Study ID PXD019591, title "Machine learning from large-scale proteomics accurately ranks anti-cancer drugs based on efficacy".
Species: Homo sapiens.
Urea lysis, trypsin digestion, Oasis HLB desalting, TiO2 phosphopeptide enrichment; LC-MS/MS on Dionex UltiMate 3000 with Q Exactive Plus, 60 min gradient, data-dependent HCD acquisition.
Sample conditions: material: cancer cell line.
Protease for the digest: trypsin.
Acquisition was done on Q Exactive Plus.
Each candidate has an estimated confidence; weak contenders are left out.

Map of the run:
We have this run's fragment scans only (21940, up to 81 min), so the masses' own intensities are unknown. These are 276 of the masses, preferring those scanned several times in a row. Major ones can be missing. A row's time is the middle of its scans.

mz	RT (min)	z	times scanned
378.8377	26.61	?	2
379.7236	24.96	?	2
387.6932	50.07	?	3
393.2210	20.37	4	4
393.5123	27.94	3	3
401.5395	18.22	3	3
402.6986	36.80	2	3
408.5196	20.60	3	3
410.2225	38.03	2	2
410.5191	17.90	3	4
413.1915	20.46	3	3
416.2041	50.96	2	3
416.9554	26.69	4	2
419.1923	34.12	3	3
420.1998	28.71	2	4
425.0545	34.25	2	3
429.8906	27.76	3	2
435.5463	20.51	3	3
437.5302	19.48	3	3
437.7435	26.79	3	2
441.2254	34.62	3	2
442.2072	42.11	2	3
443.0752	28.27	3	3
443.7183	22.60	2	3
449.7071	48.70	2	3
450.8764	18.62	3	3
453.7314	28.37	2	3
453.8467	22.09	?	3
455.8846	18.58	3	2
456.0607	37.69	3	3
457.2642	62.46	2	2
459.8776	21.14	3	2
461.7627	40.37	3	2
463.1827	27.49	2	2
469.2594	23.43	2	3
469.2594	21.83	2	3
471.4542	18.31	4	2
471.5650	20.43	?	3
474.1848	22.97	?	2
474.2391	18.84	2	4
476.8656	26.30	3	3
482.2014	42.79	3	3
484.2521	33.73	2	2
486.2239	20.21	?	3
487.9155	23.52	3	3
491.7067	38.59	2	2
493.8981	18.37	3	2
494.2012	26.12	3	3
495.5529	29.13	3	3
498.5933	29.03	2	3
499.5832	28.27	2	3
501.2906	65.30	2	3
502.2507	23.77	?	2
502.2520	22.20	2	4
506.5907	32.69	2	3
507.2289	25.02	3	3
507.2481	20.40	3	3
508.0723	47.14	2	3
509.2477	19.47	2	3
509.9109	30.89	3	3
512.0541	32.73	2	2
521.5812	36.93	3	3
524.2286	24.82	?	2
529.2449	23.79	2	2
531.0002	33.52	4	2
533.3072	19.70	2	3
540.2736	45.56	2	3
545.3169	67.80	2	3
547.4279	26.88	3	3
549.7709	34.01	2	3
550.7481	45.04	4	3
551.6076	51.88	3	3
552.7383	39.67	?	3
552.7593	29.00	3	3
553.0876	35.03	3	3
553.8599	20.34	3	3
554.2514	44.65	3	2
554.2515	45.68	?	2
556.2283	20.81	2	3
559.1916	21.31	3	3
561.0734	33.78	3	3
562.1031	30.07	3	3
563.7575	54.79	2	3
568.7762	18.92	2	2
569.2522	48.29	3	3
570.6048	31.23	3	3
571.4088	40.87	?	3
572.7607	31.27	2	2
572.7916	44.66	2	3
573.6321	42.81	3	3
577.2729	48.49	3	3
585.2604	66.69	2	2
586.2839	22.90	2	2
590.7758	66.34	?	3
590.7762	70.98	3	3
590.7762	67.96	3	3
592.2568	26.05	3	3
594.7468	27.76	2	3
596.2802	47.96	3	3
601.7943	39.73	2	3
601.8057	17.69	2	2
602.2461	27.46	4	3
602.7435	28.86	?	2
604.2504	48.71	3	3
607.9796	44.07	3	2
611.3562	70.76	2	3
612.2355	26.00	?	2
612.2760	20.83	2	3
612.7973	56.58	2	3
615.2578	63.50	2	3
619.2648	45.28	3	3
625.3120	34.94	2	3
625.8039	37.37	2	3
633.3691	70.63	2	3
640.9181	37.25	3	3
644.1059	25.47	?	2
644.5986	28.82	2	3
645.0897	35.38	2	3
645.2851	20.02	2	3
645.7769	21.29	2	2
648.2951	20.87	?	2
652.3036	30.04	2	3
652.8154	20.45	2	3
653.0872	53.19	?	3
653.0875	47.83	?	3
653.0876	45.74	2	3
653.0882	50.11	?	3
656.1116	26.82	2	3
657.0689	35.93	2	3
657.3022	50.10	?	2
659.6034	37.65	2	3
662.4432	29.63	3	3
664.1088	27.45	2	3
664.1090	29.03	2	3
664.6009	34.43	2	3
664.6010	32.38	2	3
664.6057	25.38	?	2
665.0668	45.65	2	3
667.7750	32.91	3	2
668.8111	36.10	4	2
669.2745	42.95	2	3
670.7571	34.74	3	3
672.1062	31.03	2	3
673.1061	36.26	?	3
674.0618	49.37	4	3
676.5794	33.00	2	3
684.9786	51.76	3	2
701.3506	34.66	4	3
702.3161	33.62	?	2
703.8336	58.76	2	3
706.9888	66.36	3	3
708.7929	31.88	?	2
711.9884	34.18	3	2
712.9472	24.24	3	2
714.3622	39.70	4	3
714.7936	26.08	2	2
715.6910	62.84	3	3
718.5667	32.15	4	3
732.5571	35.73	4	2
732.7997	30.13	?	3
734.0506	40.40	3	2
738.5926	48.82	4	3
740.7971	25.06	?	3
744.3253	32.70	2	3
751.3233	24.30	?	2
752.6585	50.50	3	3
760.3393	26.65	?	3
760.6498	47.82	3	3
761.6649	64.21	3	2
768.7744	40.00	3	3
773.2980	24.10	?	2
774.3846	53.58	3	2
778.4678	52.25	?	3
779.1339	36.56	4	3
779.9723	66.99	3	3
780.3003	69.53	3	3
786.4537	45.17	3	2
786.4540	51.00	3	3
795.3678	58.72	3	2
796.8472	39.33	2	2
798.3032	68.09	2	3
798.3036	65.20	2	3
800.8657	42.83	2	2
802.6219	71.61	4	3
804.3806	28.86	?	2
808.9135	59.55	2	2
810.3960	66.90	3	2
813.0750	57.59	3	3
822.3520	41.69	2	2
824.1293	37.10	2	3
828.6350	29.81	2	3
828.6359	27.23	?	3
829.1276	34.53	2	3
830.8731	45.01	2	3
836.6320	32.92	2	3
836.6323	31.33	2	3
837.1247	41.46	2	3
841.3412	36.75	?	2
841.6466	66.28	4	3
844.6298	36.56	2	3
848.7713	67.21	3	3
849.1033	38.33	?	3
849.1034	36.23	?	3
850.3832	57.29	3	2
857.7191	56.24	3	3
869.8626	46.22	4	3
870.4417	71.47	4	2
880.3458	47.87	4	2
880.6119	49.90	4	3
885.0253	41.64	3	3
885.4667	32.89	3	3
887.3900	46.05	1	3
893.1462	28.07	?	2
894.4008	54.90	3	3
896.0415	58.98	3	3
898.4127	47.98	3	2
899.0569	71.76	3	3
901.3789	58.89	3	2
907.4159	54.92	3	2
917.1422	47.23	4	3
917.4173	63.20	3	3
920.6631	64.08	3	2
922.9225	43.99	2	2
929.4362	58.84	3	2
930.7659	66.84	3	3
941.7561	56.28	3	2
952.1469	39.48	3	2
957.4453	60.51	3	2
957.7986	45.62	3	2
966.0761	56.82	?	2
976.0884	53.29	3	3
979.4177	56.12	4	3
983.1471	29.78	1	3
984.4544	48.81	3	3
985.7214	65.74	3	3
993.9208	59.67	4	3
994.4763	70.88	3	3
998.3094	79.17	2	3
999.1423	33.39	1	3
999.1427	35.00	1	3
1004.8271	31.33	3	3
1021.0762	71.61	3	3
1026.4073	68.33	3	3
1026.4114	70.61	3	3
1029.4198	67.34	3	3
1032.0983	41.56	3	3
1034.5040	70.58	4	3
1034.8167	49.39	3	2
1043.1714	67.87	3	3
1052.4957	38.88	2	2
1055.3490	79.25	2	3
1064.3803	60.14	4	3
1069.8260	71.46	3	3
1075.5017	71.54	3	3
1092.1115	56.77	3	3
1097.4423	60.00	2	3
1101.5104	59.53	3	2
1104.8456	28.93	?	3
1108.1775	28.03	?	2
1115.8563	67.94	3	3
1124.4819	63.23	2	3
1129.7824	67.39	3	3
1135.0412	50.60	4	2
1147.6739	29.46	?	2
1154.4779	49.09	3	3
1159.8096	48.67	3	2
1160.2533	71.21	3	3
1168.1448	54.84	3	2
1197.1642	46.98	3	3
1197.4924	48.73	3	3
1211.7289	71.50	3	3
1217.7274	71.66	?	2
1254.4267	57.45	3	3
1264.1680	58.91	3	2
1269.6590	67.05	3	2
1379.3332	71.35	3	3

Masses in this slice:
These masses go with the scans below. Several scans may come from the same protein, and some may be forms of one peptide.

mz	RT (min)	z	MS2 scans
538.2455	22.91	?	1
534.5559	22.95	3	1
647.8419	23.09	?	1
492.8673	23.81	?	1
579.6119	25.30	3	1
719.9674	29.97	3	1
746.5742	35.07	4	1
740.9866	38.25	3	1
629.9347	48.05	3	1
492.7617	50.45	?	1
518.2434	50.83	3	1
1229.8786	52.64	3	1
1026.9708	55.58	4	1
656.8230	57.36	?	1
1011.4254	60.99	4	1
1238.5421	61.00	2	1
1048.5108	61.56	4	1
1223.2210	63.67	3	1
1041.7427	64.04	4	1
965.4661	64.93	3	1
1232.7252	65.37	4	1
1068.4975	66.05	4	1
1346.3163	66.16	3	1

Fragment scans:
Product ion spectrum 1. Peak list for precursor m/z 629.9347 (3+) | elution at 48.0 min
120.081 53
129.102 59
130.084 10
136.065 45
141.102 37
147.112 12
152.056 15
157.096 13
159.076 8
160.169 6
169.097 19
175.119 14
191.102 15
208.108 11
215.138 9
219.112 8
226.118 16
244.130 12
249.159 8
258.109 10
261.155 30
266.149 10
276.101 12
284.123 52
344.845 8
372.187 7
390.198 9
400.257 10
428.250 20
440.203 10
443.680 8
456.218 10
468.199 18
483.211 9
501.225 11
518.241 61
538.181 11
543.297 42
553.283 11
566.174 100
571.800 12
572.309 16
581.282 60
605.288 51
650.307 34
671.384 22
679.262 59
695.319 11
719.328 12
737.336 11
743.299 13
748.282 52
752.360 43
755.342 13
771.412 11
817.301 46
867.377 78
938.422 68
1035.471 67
Peak annotations: 147.112 [y1 +K], 261.155 [y2 +N], 390.198 [y3 +E], 605.288 [y5 +SQ], 752.360 [y6 +F], 867.377 [y7 +D], 938.422 [y8 +A], 1035.471 [y9 +P], 518.241 [y9^2+], 566.174 [b5], 679.262 [b6 +L], 129.102 [y1-H2O], 130.084 [y1-NH3], 244.130 [y2-NH3], 372.187 [y3-H2O], 501.225 [y4-NH3], 468.199 [b5-H3PO4], 581.282 [b6-H3PO4], 748.282 [b7-H2O], 755.342 [b8-H3PO4], 538.181 [a5], 141.102 [internal PA-CO], 169.097 [internal PA], 258.109 [internal QE], 284.123 [internal PAD], 120.081 [imm F]
Top hit: HS(ph)GGFLSSPADFSQENK (0.99)
From: Lysine-specific demethylase 3B (KDM3B, Q7LBC6)

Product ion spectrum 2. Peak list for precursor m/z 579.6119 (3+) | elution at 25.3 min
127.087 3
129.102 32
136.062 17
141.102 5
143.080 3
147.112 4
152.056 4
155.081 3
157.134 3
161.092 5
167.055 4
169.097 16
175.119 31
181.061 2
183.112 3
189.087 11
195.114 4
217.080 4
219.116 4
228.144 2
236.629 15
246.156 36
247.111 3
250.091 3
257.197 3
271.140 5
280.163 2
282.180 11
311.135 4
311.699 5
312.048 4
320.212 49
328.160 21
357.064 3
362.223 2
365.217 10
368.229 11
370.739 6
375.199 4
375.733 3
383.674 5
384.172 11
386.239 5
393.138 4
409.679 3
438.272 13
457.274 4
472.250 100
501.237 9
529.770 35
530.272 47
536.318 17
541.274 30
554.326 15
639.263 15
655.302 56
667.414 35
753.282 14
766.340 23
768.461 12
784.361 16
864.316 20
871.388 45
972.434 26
Peak annotations: none
Top hit: no peptide assigned

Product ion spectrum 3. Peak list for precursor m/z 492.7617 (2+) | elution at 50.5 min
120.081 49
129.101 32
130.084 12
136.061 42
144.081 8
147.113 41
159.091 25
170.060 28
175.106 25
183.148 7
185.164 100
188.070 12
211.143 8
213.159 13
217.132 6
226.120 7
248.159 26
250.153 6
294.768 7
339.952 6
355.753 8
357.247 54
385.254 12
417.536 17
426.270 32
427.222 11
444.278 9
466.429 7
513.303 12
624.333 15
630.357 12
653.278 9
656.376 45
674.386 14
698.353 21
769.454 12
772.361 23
Peak annotations: 147.113 [y1 +K], 357.247 [y3 +PI], 772.361 [y6 +FTS(ph)], 213.159 [b2 +VI], 129.101 [y1-H2O], 130.084 [y1-NH3], 426.270 [y4-H3PO4], 674.386 [y6-H3PO4], 185.164 [a2], 183.148 [internal PI-CO], 211.143 [internal PI], 120.081 [imm F]
Top hit: VIFTS(ph)PIK (0.80); else VIFT(ph)SPIK (0.15)
From: Exosome RNA helicase MTR4 (MTREX, P42285)

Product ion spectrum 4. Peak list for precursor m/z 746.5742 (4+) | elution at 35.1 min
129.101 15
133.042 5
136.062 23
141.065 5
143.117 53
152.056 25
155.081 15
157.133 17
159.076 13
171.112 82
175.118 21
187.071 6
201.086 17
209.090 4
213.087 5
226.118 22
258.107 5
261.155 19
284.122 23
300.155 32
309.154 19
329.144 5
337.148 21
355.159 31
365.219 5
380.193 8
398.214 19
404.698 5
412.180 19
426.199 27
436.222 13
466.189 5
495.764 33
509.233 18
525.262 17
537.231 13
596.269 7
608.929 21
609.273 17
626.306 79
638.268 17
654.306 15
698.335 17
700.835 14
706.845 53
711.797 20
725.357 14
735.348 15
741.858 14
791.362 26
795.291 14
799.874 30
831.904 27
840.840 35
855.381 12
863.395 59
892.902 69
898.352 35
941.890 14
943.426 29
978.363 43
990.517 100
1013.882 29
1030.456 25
Peak annotations: 261.155 [y2 +NK], 398.214 [y3 +H], 626.306 [y5 +PM], 990.517 [y9], 495.764 [y9^2+], 700.835 [y13^2+], 941.890 [y17^2+], 171.112 [b2 +VA], 300.155 [b3 +E], 525.262 [b6 +PGA], 654.306 [b7 +E], 129.101 [y1-H2O], 735.348 [y14-H3PO4^2+], 799.874 [y15-H3PO4^2+], 892.902 [y17-H3PO4^2+], 943.426 [y18-H3PO4^2+], 1030.456 [y20-H3PO4^2+], 436.222 [b5-H2O], 143.117 [a2], 141.065 [internal TG-H2O], 155.081 [internal PG], 159.076 [internal TG], 187.071 [internal GE], 201.086 [internal AE], 226.118 [internal PGA], 258.107 [internal GAE], 284.122 [internal EPG], 329.144 [internal GAEA], 355.159 [internal AEPG], 365.219 [internal PPAV], 426.199 [internal PGAEA]
Top hit: VAEPGAEATSSTGEES(ph)GSEHPPAVPMHNK (0.85); else VAEPGAEATSSTGEESGS(ph)EHPPAVPMHNK (0.15)
From: Ribosomal RNA processing protein 1 homolog B (RRP1B, Q14684)

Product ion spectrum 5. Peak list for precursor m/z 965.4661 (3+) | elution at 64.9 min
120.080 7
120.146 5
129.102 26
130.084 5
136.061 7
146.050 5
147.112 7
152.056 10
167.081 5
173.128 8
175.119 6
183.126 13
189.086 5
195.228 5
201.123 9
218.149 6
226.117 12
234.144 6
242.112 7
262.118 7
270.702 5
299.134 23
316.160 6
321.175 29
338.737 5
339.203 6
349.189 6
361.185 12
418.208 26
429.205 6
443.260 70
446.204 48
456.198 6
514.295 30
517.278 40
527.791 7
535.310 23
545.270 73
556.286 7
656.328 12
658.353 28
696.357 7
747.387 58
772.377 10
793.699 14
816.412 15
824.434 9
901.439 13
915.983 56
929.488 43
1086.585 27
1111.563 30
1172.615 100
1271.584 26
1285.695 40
Peak annotations: 147.112 [y1 +K], 218.149 [y2 +A], 443.260 [y4 +PQ], 514.295 [y5 +A], 772.377 [y7 +EE], 1111.563 [y10 +PLE], 556.286 [y10^2+], 201.123 [b2 +LS], 656.328 [b7], 129.102 [y1-H2O], 173.128 [a2]
Top hit: LSAQGQAISVVGSLSSMS(ph)PLEEEAPQAK (0.50); else LSAQGQAISVVGSLSS(ph)MSPLEEEAPQAK (0.15); else LSAQGQAISVVGSLS(ph)SMSPLEEEAPQAK (0.10); else LSAQGQAIS(ph)VVGSLSSMSPLEEEAPQAK (0.05); else something else (0.20)
From: Symplekin (SYMPK, Q92797)

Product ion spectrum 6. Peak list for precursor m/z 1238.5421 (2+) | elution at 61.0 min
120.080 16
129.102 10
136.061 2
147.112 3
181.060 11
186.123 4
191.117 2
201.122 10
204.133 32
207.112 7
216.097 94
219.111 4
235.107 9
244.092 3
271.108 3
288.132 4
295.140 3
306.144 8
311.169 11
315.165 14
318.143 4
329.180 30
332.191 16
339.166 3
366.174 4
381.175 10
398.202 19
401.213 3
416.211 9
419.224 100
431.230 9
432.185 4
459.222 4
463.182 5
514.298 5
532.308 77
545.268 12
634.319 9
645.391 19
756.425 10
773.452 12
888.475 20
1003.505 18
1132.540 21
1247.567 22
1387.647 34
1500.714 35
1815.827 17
Peak annotations: 147.112 [y1 +K], 204.133 [y2 +G], 332.191 [y3 +Q], 419.224 [y4 +S], 532.308 [y5 +L], 645.391 [y6 +I], 773.452 [y7 +Q], 888.475 [y8 +D], 1003.505 [y9 +D], 1132.540 [y10 +E], 1247.567 [y11 +D], 216.097 [b2 +SQ], 329.180 [b3 +L], 416.211 [b4 +S], 634.319 [b6 +FA], 129.102 [y1-H2O], 186.123 [y2-H2O], 315.165 [y3-NH3], 401.213 [y4-H2O], 514.298 [y5-H2O], 756.425 [y7-NH3], 1500.714 [y14-H3PO4], 1815.827 [y17-H3PO4], 311.169 [b3-H2O], 398.202 [b4-H2O], 545.268 [b5-H2O], 191.117 [internal FA-CO], 201.122 [internal LS], 207.112 [internal SF-CO], 219.111 [internal FA], 235.107 [internal SF], 244.092 [internal DQ], 288.132 [internal SFA-H2O], 306.144 [internal SFA], 463.182 [internal FAED], 120.080 [imm F]
Top hit: SQLSFAEDIS(ph)ADEDDQILSQGK (0.99)
From: Ribosomal RNA processing protein 1 homolog B (RRP1B, Q14684)

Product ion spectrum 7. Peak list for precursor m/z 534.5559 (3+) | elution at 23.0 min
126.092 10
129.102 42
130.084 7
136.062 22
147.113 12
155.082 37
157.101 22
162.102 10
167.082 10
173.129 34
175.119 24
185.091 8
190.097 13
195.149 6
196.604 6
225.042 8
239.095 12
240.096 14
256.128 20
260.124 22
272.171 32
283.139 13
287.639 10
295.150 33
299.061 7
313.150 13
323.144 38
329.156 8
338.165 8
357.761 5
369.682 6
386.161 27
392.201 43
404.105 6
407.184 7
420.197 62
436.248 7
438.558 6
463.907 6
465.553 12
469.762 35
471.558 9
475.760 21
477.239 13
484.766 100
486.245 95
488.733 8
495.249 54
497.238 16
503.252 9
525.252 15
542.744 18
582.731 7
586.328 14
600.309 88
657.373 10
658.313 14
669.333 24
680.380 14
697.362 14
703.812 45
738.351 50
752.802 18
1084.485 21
Peak annotations: 260.124 [y3 +PGS], 503.252 [y5 +SR], 600.309 [y6 +P], 752.802 [y15^2+], 155.082 [b2 +PG], 283.139 [b4 +GA], 420.197 [b5 +H], 287.639 [b7^2+ +PG], 338.165 [b8^2+ +T], 669.333 [y7-H3PO4], 1084.485 [y11-H3PO4], 542.744 [y11-H3PO4^2+], 582.731 [y11-H2O^2+], 703.812 [y15-H3PO4^2+], 329.156 [b8-H2O^2+], 392.201 [a5], 256.128 [internal PGT], 323.144 [internal GGAH]
Top hit: PGGAHPGTC(cam)S(ph)PSRPGS (0.95)
From: CDK5 regulatory subunit-associated protein 2 (CDK5RAP2, Q96SN8)

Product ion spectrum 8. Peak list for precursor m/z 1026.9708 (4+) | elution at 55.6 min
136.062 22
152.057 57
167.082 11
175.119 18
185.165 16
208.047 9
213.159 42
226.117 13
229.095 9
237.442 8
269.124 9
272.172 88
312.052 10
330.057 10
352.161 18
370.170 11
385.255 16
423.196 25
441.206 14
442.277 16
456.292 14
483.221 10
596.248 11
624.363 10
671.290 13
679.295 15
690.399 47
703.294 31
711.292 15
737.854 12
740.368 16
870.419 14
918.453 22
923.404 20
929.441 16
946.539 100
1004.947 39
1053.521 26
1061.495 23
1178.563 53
Peak annotations: none
Top hit: none found

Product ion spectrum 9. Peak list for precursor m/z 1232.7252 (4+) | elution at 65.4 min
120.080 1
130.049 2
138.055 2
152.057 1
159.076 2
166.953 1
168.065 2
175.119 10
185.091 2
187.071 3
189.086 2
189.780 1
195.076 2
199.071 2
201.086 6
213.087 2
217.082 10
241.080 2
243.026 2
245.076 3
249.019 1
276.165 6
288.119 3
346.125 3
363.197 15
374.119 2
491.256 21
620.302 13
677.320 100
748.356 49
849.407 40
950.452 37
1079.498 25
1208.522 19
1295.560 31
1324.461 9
Peak annotations: none
Top hit: none found

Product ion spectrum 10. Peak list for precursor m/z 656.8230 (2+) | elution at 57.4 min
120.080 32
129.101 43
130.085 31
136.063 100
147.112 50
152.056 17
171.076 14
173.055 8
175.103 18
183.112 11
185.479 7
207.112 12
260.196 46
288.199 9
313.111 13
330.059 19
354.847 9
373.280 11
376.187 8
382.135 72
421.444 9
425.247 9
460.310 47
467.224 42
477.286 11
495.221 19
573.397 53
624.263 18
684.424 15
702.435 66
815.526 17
Peak annotations: 147.112 [y1 +K], 260.196 [y2 +I], 373.280 [y3 +L], 460.310 [y4 +S], 573.397 [y5 +I], 702.435 [y6 +E], 815.526 [y7 +L], 129.101 [y1-H2O], 130.085 [y1-NH3], 684.424 [y6-H2O], 313.111 [b3-H2O]
Top hit: ESNS(ph)LEISLIK (0.50); else ES(ph)NSLEISLIK (0.50)
From: NudC domain-containing protein 1 (NUDCD1, Q96RS6)

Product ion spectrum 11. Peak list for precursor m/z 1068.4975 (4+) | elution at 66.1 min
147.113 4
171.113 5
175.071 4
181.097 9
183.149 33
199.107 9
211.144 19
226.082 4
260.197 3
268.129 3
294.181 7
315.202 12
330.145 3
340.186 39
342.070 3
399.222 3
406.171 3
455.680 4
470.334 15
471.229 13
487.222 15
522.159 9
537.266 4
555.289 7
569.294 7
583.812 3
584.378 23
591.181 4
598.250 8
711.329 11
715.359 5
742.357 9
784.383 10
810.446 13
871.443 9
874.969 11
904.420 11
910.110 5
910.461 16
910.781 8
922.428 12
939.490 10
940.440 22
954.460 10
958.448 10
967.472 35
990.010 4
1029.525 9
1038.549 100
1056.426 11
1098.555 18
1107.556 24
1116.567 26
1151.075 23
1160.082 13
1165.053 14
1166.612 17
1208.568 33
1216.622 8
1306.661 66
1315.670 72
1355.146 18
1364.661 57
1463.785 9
Peak annotations: 147.113 [y1 +K], 260.197 [y2 +L], 470.334 [y4 +PL], 584.378 [y5 +N], 1166.612 [y11], 583.812 [y11^2+], 1463.785 [y14 +PTV], 810.446 [y15^2+ +R], 874.969 [y16^2+ +E], 939.490 [y17^2+ +E], 990.010 [y18^2+ +T], 1038.549 [y19^2+ +P], 1364.661 [y25^2+], 910.110 [y25^3+], 175.071 [b2 +SS], 342.070 [b3 +S(ph)], 1056.426 [b10], 1029.525 [y19-H2O^2+], 1116.567 [y21-H3PO4^2+], 1160.082 [y22-H3PO4^2+], 1216.622 [y23-H3PO4^2+], 1315.670 [y25-H3PO4^2+], 522.159 [b5-H2O], 958.448 [b10-H3PO4], 171.113 [internal PT-CO], 181.097 [internal PT-H2O], 183.149 [internal PI-CO], 199.107 [internal PT], 211.144 [internal PI], 340.186 [internal PIE], 399.222 [internal PTLS], 487.222 [internal PIEM(ox)]
Top hit: SSS(ph)PTSSLTQPIEM(ox)PTLSSS(ph)PTEERPTVGPGQQDNPLLK selected as M+1 (0.60); else SSS(ph)PTSSLTQPIEM(ox)PTLSS(ph)SPTEERPTVGPGQQDNPLLK selected as M+1 (0.15); else something else (0.25)
From: Lysine-specific demethylase 3B (KDM3B, Q7LBC6), if the peptide is right

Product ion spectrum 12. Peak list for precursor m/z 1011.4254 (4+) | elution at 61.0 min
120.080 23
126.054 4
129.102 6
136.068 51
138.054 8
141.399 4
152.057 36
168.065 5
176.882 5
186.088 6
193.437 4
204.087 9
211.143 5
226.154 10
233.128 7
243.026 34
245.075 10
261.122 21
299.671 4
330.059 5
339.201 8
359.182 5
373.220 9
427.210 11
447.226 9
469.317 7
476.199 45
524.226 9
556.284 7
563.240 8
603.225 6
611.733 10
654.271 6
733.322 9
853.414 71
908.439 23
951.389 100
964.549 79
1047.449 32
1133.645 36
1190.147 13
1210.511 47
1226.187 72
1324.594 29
Peak annotations: 373.220 [y3 +PTR], 951.389 [y8], 476.199 [y8^2+], 1324.594 [y11 +PYI], 733.322 [b6], 1047.449 [b9 +ENA], 524.226 [b9^2+], 1210.511 [b10 +Y], 556.284 [y5-H3PO4], 853.414 [y8-H3PO4], 427.210 [y8-H3PO4^2+], 186.088 [internal AN], 211.143 [internal LP], 233.128 [internal PY-CO], 245.075 [internal DE], 261.122 [internal PY], 120.080 [imm F]
Top hit: RANFDEENAYFEDEEEDSSNVDLPYIPAENS(ph)PTR (0.60); else something else (0.40)
From: ATP-dependent RNA helicase DDX42 (DDX42, Q86XP3), if the peptide is right

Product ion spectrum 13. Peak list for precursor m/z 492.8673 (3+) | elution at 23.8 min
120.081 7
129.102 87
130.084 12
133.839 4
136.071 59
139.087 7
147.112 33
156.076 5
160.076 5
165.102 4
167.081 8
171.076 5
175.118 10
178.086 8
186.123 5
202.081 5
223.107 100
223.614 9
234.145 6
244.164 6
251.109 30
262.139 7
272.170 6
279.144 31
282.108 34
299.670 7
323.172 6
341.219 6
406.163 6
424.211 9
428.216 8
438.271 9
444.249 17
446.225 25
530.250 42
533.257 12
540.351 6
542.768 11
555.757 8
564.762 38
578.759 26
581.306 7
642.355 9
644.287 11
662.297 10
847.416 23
Peak annotations: 147.112 [y1 +K], 262.139 [y2 +D], 446.225 [y4 +PS], 223.614 [y4^2+], 533.257 [y5 +S], 662.297 [y6 +E], 847.416 [y8 +GK], 424.211 [y8^2+], 530.250 [y10^2+ +PD], 129.102 [y1-H2O], 428.216 [y4-H2O], 644.287 [y6-H2O], 564.762 [y11-H3PO4^2+], 223.107 [a2], 186.123 [internal GK]
Top hit: SYS(ph)PDGKESPSDK (0.98)
From: Matrin-3 (MATR3, P43243)

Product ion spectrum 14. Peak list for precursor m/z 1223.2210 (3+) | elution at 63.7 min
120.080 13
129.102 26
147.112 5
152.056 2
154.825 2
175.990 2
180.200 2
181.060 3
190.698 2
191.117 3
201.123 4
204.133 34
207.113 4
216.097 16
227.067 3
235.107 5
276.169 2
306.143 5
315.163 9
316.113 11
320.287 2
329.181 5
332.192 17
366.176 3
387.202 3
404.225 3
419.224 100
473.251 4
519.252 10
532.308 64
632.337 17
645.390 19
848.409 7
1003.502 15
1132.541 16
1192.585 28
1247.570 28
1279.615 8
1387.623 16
Relative to scan 6, the neutral mass is about 1191.57 Da heavier. Shared peaks include that scan's y2, y3, y4, y5, y6, y9, y10 and y11.
Peak annotations: 147.112 [y1 +K], 204.133 [y2 +G], 332.192 [y3 +Q], 419.224 [y4 +S], 532.308 [y5 +L], 645.390 [y6 +I], 1003.502 [y9 +DDQ], 1132.541 [y10 +E], 1247.570 [y11 +D], 276.169 [b2 +KF], 404.225 [b3 +Q], 519.252 [b4 +D], 632.337 [b5 +L], 848.409 [b7 +SE], 1192.585 [b11], 1279.615 [b12 +S], 129.102 [y1-H2O], 315.163 [y3-NH3], 1387.623 [y13-H3PO4], 387.202 [b3-NH3], 201.123 [internal LS], 207.113 [internal SF-CO], 216.097 [internal SQ], 235.107 [internal SF], 306.143 [internal SFA], 316.113 [internal AED], 329.181 [internal ISQ], 120.080 [imm F]
Top hit: KFQDLSEGSSISQLSFAEDIS(ph)ADEDDQILSQGK (0.80); else KFQDLSEGSSISQLS(ph)FAEDISADEDDQILSQGK (0.20)
From: Ribosomal RNA processing protein 1 homolog B (RRP1B, Q14684)

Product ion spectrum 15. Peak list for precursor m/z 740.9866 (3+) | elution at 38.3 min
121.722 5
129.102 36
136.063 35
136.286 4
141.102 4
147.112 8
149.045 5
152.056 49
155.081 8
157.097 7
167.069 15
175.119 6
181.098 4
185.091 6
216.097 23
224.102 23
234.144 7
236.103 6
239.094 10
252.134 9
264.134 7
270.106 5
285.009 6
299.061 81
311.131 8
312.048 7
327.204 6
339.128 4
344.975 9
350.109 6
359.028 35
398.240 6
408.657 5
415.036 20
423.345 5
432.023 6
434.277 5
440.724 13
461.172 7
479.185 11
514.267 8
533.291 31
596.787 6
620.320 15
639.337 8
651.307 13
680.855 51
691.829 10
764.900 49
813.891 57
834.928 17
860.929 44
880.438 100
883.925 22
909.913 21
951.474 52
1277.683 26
Peak annotations: 147.112 [y1 +K], 234.144 [y2 +S], 533.291 [y5 +PTT], 620.320 [y6 +S], 880.438 [y8 +PY], 440.724 [y8^2+], 951.474 [y9 +A], 639.337 [y12^2+ +PTK], 813.891 [y15^2+ +PAT(ph)], 270.106 [b3 +DGP], 129.102 [y1-H2O], 680.855 [y13-H3PO4^2+], 764.900 [y15-H3PO4^2+], 883.925 [y17-H3PO4^2+], 339.128 [b4-H2O], 155.081 [internal GP], 157.097 [internal PS-CO], 185.091 [internal PS], 327.204 [internal PTK], 350.109 [internal PAT(ph)], 398.240 [internal PTKA]
Top hit: DGPSS(ph)APAT(ph)PTKAPYSPTTSK (0.70); else DGPS(ph)SAPAT(ph)PTKAPYSPTTSK (0.25)
From: Deubiquitinating protein VCPIP1 (VCPIP1, Q96JH7)

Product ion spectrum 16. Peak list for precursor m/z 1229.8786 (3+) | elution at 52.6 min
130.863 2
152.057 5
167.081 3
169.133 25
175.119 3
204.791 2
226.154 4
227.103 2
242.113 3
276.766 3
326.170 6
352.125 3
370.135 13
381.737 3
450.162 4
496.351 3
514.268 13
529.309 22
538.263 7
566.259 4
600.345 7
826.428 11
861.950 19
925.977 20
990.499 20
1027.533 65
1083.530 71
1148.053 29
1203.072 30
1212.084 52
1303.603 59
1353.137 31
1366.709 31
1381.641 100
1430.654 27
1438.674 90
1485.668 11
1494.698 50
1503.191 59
Peak annotations: 175.119 [y1 +R], 529.309 [y5], 600.345 [y6 +A], 1027.533 [y10], 514.268 [y10^2+], 1366.709 [y13 +PEL], 826.428 [y15^2+ +RE], 861.950 [y16^2+ +A], 925.977 [y17^2+ +Q], 990.499 [y18^2+ +E], 1083.530 [y20^2+ +GE], 1148.053 [y21^2+ +E], 1212.084 [y22^2+ +Q], 1203.072 [y22-H2O^2+], 370.135 [b4-H3PO4], 566.259 [b6-H3PO4], 227.103 [internal EP], 326.170 [internal PVE]
Top hit: ENS(ph)GPVENGVSDQEGEEQAREPELPC(cam)GLAPAVSR (0.50); else ENSGPVENGVS(ph)DQEGEEQAREPELPC(cam)GLAPAVSR (0.40)
From: Gem-associated protein 5 (GEMIN5, Q8TEQ6)

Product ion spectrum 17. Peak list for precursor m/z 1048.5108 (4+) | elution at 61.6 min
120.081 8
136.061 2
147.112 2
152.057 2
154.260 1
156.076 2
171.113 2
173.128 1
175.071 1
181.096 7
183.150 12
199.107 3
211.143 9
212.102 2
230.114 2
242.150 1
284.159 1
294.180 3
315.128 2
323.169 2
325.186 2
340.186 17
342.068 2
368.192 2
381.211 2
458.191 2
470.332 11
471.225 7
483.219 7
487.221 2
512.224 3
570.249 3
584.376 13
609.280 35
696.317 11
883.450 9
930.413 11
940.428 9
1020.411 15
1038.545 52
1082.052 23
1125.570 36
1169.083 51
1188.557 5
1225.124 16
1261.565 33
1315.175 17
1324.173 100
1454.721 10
Peak annotations: 147.112 [y1 +K], 470.332 [y4 +PLL], 584.376 [y5 +N], 1038.545 [y19^2+], 1082.052 [y20^2+ +S], 1125.570 [y21^2+ +S], 1169.083 [y22^2+ +S], 883.450 [y25^3+ +PTL], 175.071 [b2 +SS], 342.068 [b3 +S(ph)], 212.102 [internal GPG], 325.186 [internal NPL], 340.186 [internal PIE], 487.221 [internal PIEM(ox)]
Top hit: SSS(ph)PTSSLTQPIEM(ox)PTLSSSPTEERPTVGPGQQDNPLLK selected as M+1 (0.70); else something else (0.30)
From: Lysine-specific demethylase 3B (KDM3B, Q7LBC6), if the peptide is right

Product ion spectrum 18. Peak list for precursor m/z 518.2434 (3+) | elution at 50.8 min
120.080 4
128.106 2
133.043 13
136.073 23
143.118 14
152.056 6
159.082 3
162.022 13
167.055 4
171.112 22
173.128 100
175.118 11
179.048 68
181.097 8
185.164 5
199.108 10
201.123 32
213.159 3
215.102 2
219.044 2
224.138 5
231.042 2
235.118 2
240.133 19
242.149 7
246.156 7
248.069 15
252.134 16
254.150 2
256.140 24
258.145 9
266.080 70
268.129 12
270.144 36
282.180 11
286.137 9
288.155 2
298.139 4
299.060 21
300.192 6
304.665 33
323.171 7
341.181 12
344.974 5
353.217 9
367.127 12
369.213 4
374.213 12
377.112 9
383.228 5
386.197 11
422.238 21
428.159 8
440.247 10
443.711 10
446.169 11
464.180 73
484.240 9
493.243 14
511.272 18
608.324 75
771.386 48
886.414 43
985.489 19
Peak annotations: 175.118 [y1 +R], 246.156 [y2 +A], 374.213 [y3 +Q], 511.272 [y4 +H], 256.140 [y4^2+], 608.324 [y5 +P], 304.665 [y5^2+], 771.386 [y6 +Y], 386.197 [y6^2+], 886.414 [y7 +D], 443.711 [y7^2+], 985.489 [y8 +V], 493.243 [y8^2+], 201.123 [b2 +SL], 288.155 [b3 +S], 484.240 [y8-H2O^2+], 270.144 [b3-H2O], 173.128 [a2], 185.164 [internal LV-CO], 213.159 [internal LV], 215.102 [internal VD], 235.118 [internal PH], 136.073 [imm Y]
Top hit: SLSS(ph)LVDYPHQAR (0.60); else SLS(ph)SLVDYPHQAR (0.35)
From: Rho GTPase-activating protein 45 (ARHGAP45, Q92619)

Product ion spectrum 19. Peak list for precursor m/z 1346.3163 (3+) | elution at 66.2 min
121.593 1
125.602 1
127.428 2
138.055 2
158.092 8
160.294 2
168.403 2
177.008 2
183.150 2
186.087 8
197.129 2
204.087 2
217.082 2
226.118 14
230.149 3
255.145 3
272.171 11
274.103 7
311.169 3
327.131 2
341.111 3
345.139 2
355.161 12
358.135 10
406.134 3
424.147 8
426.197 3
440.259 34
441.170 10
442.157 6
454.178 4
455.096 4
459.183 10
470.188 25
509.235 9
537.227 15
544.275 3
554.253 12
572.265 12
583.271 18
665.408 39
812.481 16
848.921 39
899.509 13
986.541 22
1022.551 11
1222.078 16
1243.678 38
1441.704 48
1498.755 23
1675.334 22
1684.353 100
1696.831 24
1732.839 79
Peak annotations: 272.171 [y2 +PR], 440.259 [y4 +PA], 665.408 [y6 +PK], 812.481 [y7 +F], 899.509 [y8 +S], 986.541 [y9 +S], 1243.678 [y12 +GSL], 1498.755 [y26^2+], 186.087 [b2 +NA], 358.135 [b4 +GD], 459.183 [b5 +T], 572.265 [b6 +L], 255.145 [y2-NH3], 1684.353 [y30-H3PO4^2+], 341.111 [b4-NH3], 441.170 [b5-H2O], 442.157 [b5-NH3], 554.253 [b6-H2O], 158.092 [a2], 544.275 [a6], 217.082 [internal DT], 226.118 [internal PQ], 274.103 [internal GDT], 345.139 [internal AGDT], 355.161 [internal PQE], 470.188 [internal PQED], 583.271 [internal PQEDL]
Top hit: NAGDTLPQEDLPLT(ph)KPEMFENPLYGSLSSFPKPAPR (0.50); else NAGDTLPQEDLPLTKPEMFENPLYGS(ph)LSSFPKPAPR (0.30); else NAGDTLPQEDLPLTKPEMFENPLY(ph)GSLSSFPKPAPR (0.10)
From: Phosphatidylinositol 3,4,5-trisphosphate 5-phosphatase 1 (INPP5D, Q92835)

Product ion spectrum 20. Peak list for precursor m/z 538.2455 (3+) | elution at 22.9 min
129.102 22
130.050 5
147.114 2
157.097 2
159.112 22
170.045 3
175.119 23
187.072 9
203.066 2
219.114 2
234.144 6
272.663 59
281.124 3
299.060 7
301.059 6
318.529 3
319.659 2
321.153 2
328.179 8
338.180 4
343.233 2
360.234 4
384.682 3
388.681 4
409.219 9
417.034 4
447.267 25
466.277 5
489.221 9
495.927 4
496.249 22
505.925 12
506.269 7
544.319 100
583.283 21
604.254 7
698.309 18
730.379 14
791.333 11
Peak annotations: 175.119 [y1 +R], 360.234 [y3 +GK], 447.267 [y4 +S], 544.319 [y5 +P], 272.663 [y5^2+], 730.379 [y7 +GE], 343.233 [b3 +KLT], 328.179 [y6-H2O^2+], 187.072 [internal EG]
Top hit: KLTS(ph)DEEGEPSGKR (0.85); else something else (0.15)
From: RNA polymerase-associated protein LEO1 (LEO1, Q8WVC0)

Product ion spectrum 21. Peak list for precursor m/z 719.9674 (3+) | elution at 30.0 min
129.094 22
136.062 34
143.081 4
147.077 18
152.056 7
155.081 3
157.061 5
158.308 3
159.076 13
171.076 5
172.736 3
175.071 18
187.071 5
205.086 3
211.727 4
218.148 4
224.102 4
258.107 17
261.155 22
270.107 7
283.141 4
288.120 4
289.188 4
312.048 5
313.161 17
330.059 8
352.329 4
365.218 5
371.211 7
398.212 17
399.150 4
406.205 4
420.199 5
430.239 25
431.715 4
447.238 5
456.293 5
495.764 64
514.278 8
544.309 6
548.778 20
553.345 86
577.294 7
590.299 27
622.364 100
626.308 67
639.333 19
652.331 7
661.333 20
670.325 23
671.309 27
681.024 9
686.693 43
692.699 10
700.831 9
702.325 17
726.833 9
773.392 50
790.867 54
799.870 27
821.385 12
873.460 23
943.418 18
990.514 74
Compared with scan 4, the neutral mass is about 825.39 Da lighter. Shared peaks include scan 4's y2, y3, y5, y9, y9^2+ and y13^2+.
Peak annotations: 261.155 [y2 +NK], 398.212 [y3 +H], 626.308 [y5 +PM], 447.238 [y8^2+ +PAV], 990.514 [y9 +P], 495.764 [y9^2+], 700.831 [y13^2+], 175.071 [b2 +SS], 799.870 [y15-H3PO4^2+], 943.418 [y18-H3PO4^2+], 157.061 [b2-H2O], 258.107 [b3-H2O], 147.077 [a2], 270.107 [internal TGE-H2O], 288.120 [internal TGE], 365.218 [internal PPAV]
Top hit: SSTGEES(ph)GSEHPPAVPMHNK (0.75); else SSTGEESGS(ph)EHPPAVPMHNK (0.10); else something else (0.15)
From: Ribosomal RNA processing protein 1 homolog B (RRP1B, Q14684)

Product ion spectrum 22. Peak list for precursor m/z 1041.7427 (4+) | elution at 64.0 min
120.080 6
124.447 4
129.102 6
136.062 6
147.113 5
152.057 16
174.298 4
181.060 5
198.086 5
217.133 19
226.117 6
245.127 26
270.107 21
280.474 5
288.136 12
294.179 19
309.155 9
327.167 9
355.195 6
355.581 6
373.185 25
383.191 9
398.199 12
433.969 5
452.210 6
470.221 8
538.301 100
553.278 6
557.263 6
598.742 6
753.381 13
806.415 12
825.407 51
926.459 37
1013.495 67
Peak annotations: 147.113 [y1 +K], 294.179 [y2 +F], 538.301 [y4 +PF], 825.407 [y7 +GTE], 926.459 [y8 +T], 1013.495 [y9 +S], 129.102 [y1-H2O], 270.107 [b3-H2O], 383.191 [b4-H2O], 470.221 [b5-H2O], 557.263 [b6-H2O], 217.133 [internal PF-CO], 245.127 [internal PF], 309.155 [internal PTQ-H2O], 327.167 [internal PTQ], 373.185 [internal PFQ], 398.199 [internal APTQ], 120.080 [imm F]
Top hit: EASLSSLTAPTQAPMSNS(ph)PSKPSLPFQTSQSTGTEPFFK (0.20); else EAS(ph)LSSLTAPTQAPMSNSPSKPSLPFQTSQSTGTEPFFK (0.05); else EASLSSLTAPTQAPMS(ph)NSPSKPSLPFQTSQSTGTEPFFK (0.05); else EASLSSLTAPTQAPMSNSPSKPS(ph)LPFQTSQSTGTEPFFK (0.05); else something else (0.65)
From: DNA polymerase eta (POLH, Q9Y253), if the peptide is right

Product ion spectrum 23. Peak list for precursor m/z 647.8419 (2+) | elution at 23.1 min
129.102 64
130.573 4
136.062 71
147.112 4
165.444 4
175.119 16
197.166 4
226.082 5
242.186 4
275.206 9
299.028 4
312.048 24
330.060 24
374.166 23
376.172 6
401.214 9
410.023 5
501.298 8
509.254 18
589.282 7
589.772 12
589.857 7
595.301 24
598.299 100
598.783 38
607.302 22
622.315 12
Peak annotations: 147.112 [y1 +K], 275.206 [y2 +K], 501.298 [y4 +PE], 242.186 [b2 +KI], 129.102 [y1-H2O]
Top hit: KILGQSS(ph)PEKK (0.60); else KILGQS(ph)SPEKK (0.25)
From: AT-rich interactive domain-containing protein 4A (ARID4A, P29374)

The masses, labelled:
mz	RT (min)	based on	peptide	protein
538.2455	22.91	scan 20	KLTS(ph)DEEGEPSGKR	LEO1
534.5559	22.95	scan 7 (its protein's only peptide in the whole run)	PGGAHPGTC(cam)S(ph)PSRPGS	CDK5RAP2 (rests on one peptide)
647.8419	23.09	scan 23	KILGQSS(ph)PEKK (site uncertain)	ARID4A
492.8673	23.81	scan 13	SYS(ph)PDGKESPSDK	MATR3
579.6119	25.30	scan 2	not assigned	-
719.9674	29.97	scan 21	SSTGEES(ph)GSEHPPAVPMHNK (site uncertain)	RRP1B
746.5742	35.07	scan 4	VAEPGAEATSSTGEES(ph)GSEHPPAVPMHNK (site uncertain)	RRP1B
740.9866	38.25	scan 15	DGPSS(ph)APAT(ph)PTKAPYSPTTSK (site uncertain)	VCPIP1
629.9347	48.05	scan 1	HS(ph)GGFLSSPADFSQENK	KDM3B
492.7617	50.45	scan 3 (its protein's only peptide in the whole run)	VIFTS(ph)PIK (site uncertain)	MTREX (rests on one peptide)
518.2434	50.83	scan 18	SLSS(ph)LVDYPHQAR (site uncertain)	ARHGAP45
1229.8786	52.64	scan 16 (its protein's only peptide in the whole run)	ENS(ph)GPVENGVSDQEGEEQAREPELPC(cam)GLAPAVSR (site uncertain)	GEMIN5 (rests on one peptide)
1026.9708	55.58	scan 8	not assigned	-
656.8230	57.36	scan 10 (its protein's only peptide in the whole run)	ESNS(ph)LEISLIK (site uncertain)	NUDCD1 (rests on one peptide)
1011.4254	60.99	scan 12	RANFDEENAYFEDEEEDSSNVDLPYIPAENS(ph)PTR (uncertain)	DDX42, if the peptide is right
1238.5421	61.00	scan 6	SQLSFAEDIS(ph)ADEDDQILSQGK	RRP1B
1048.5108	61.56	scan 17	SSS(ph)PTSSLTQPIEM(ox)PTLSSSPTEERPTVGPGQQDNPLLK selected as M+1 (uncertain)	KDM3B, if the peptide is right
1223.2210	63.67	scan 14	KFQDLSEGSSISQLSFAEDIS(ph)ADEDDQILSQGK (site uncertain)	RRP1B
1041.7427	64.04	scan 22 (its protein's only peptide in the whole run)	EASLSSLTAPTQAPMSNS(ph)PSKPSLPFQTSQSTGTEPFFK (only a guess)	POLH, if the peptide is right (rests on one peptide)
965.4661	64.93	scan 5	LSAQGQAISVVGSLSSMS(ph)PLEEEAPQAK (site uncertain)	SYMPK
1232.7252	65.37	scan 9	not assigned	-
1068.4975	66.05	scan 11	SSS(ph)PTSSLTQPIEM(ox)PTLSSS(ph)PTEERPTVGPGQQDNPLLK selected as M+1 (uncertain)	KDM3B, if the peptide is right
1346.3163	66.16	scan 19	NAGDTLPQEDLPLT(ph)KPEMFENPLYGSLSSFPKPAPR (site uncertain)	INPP5D

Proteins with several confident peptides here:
- Scans 4, 6, 14 and 21: 4 peptides of Ribosomal RNA processing protein 1 homolog B (RRP1B, Q14684). These scans cover residues 330-362 and 443-471 of its 758 residues.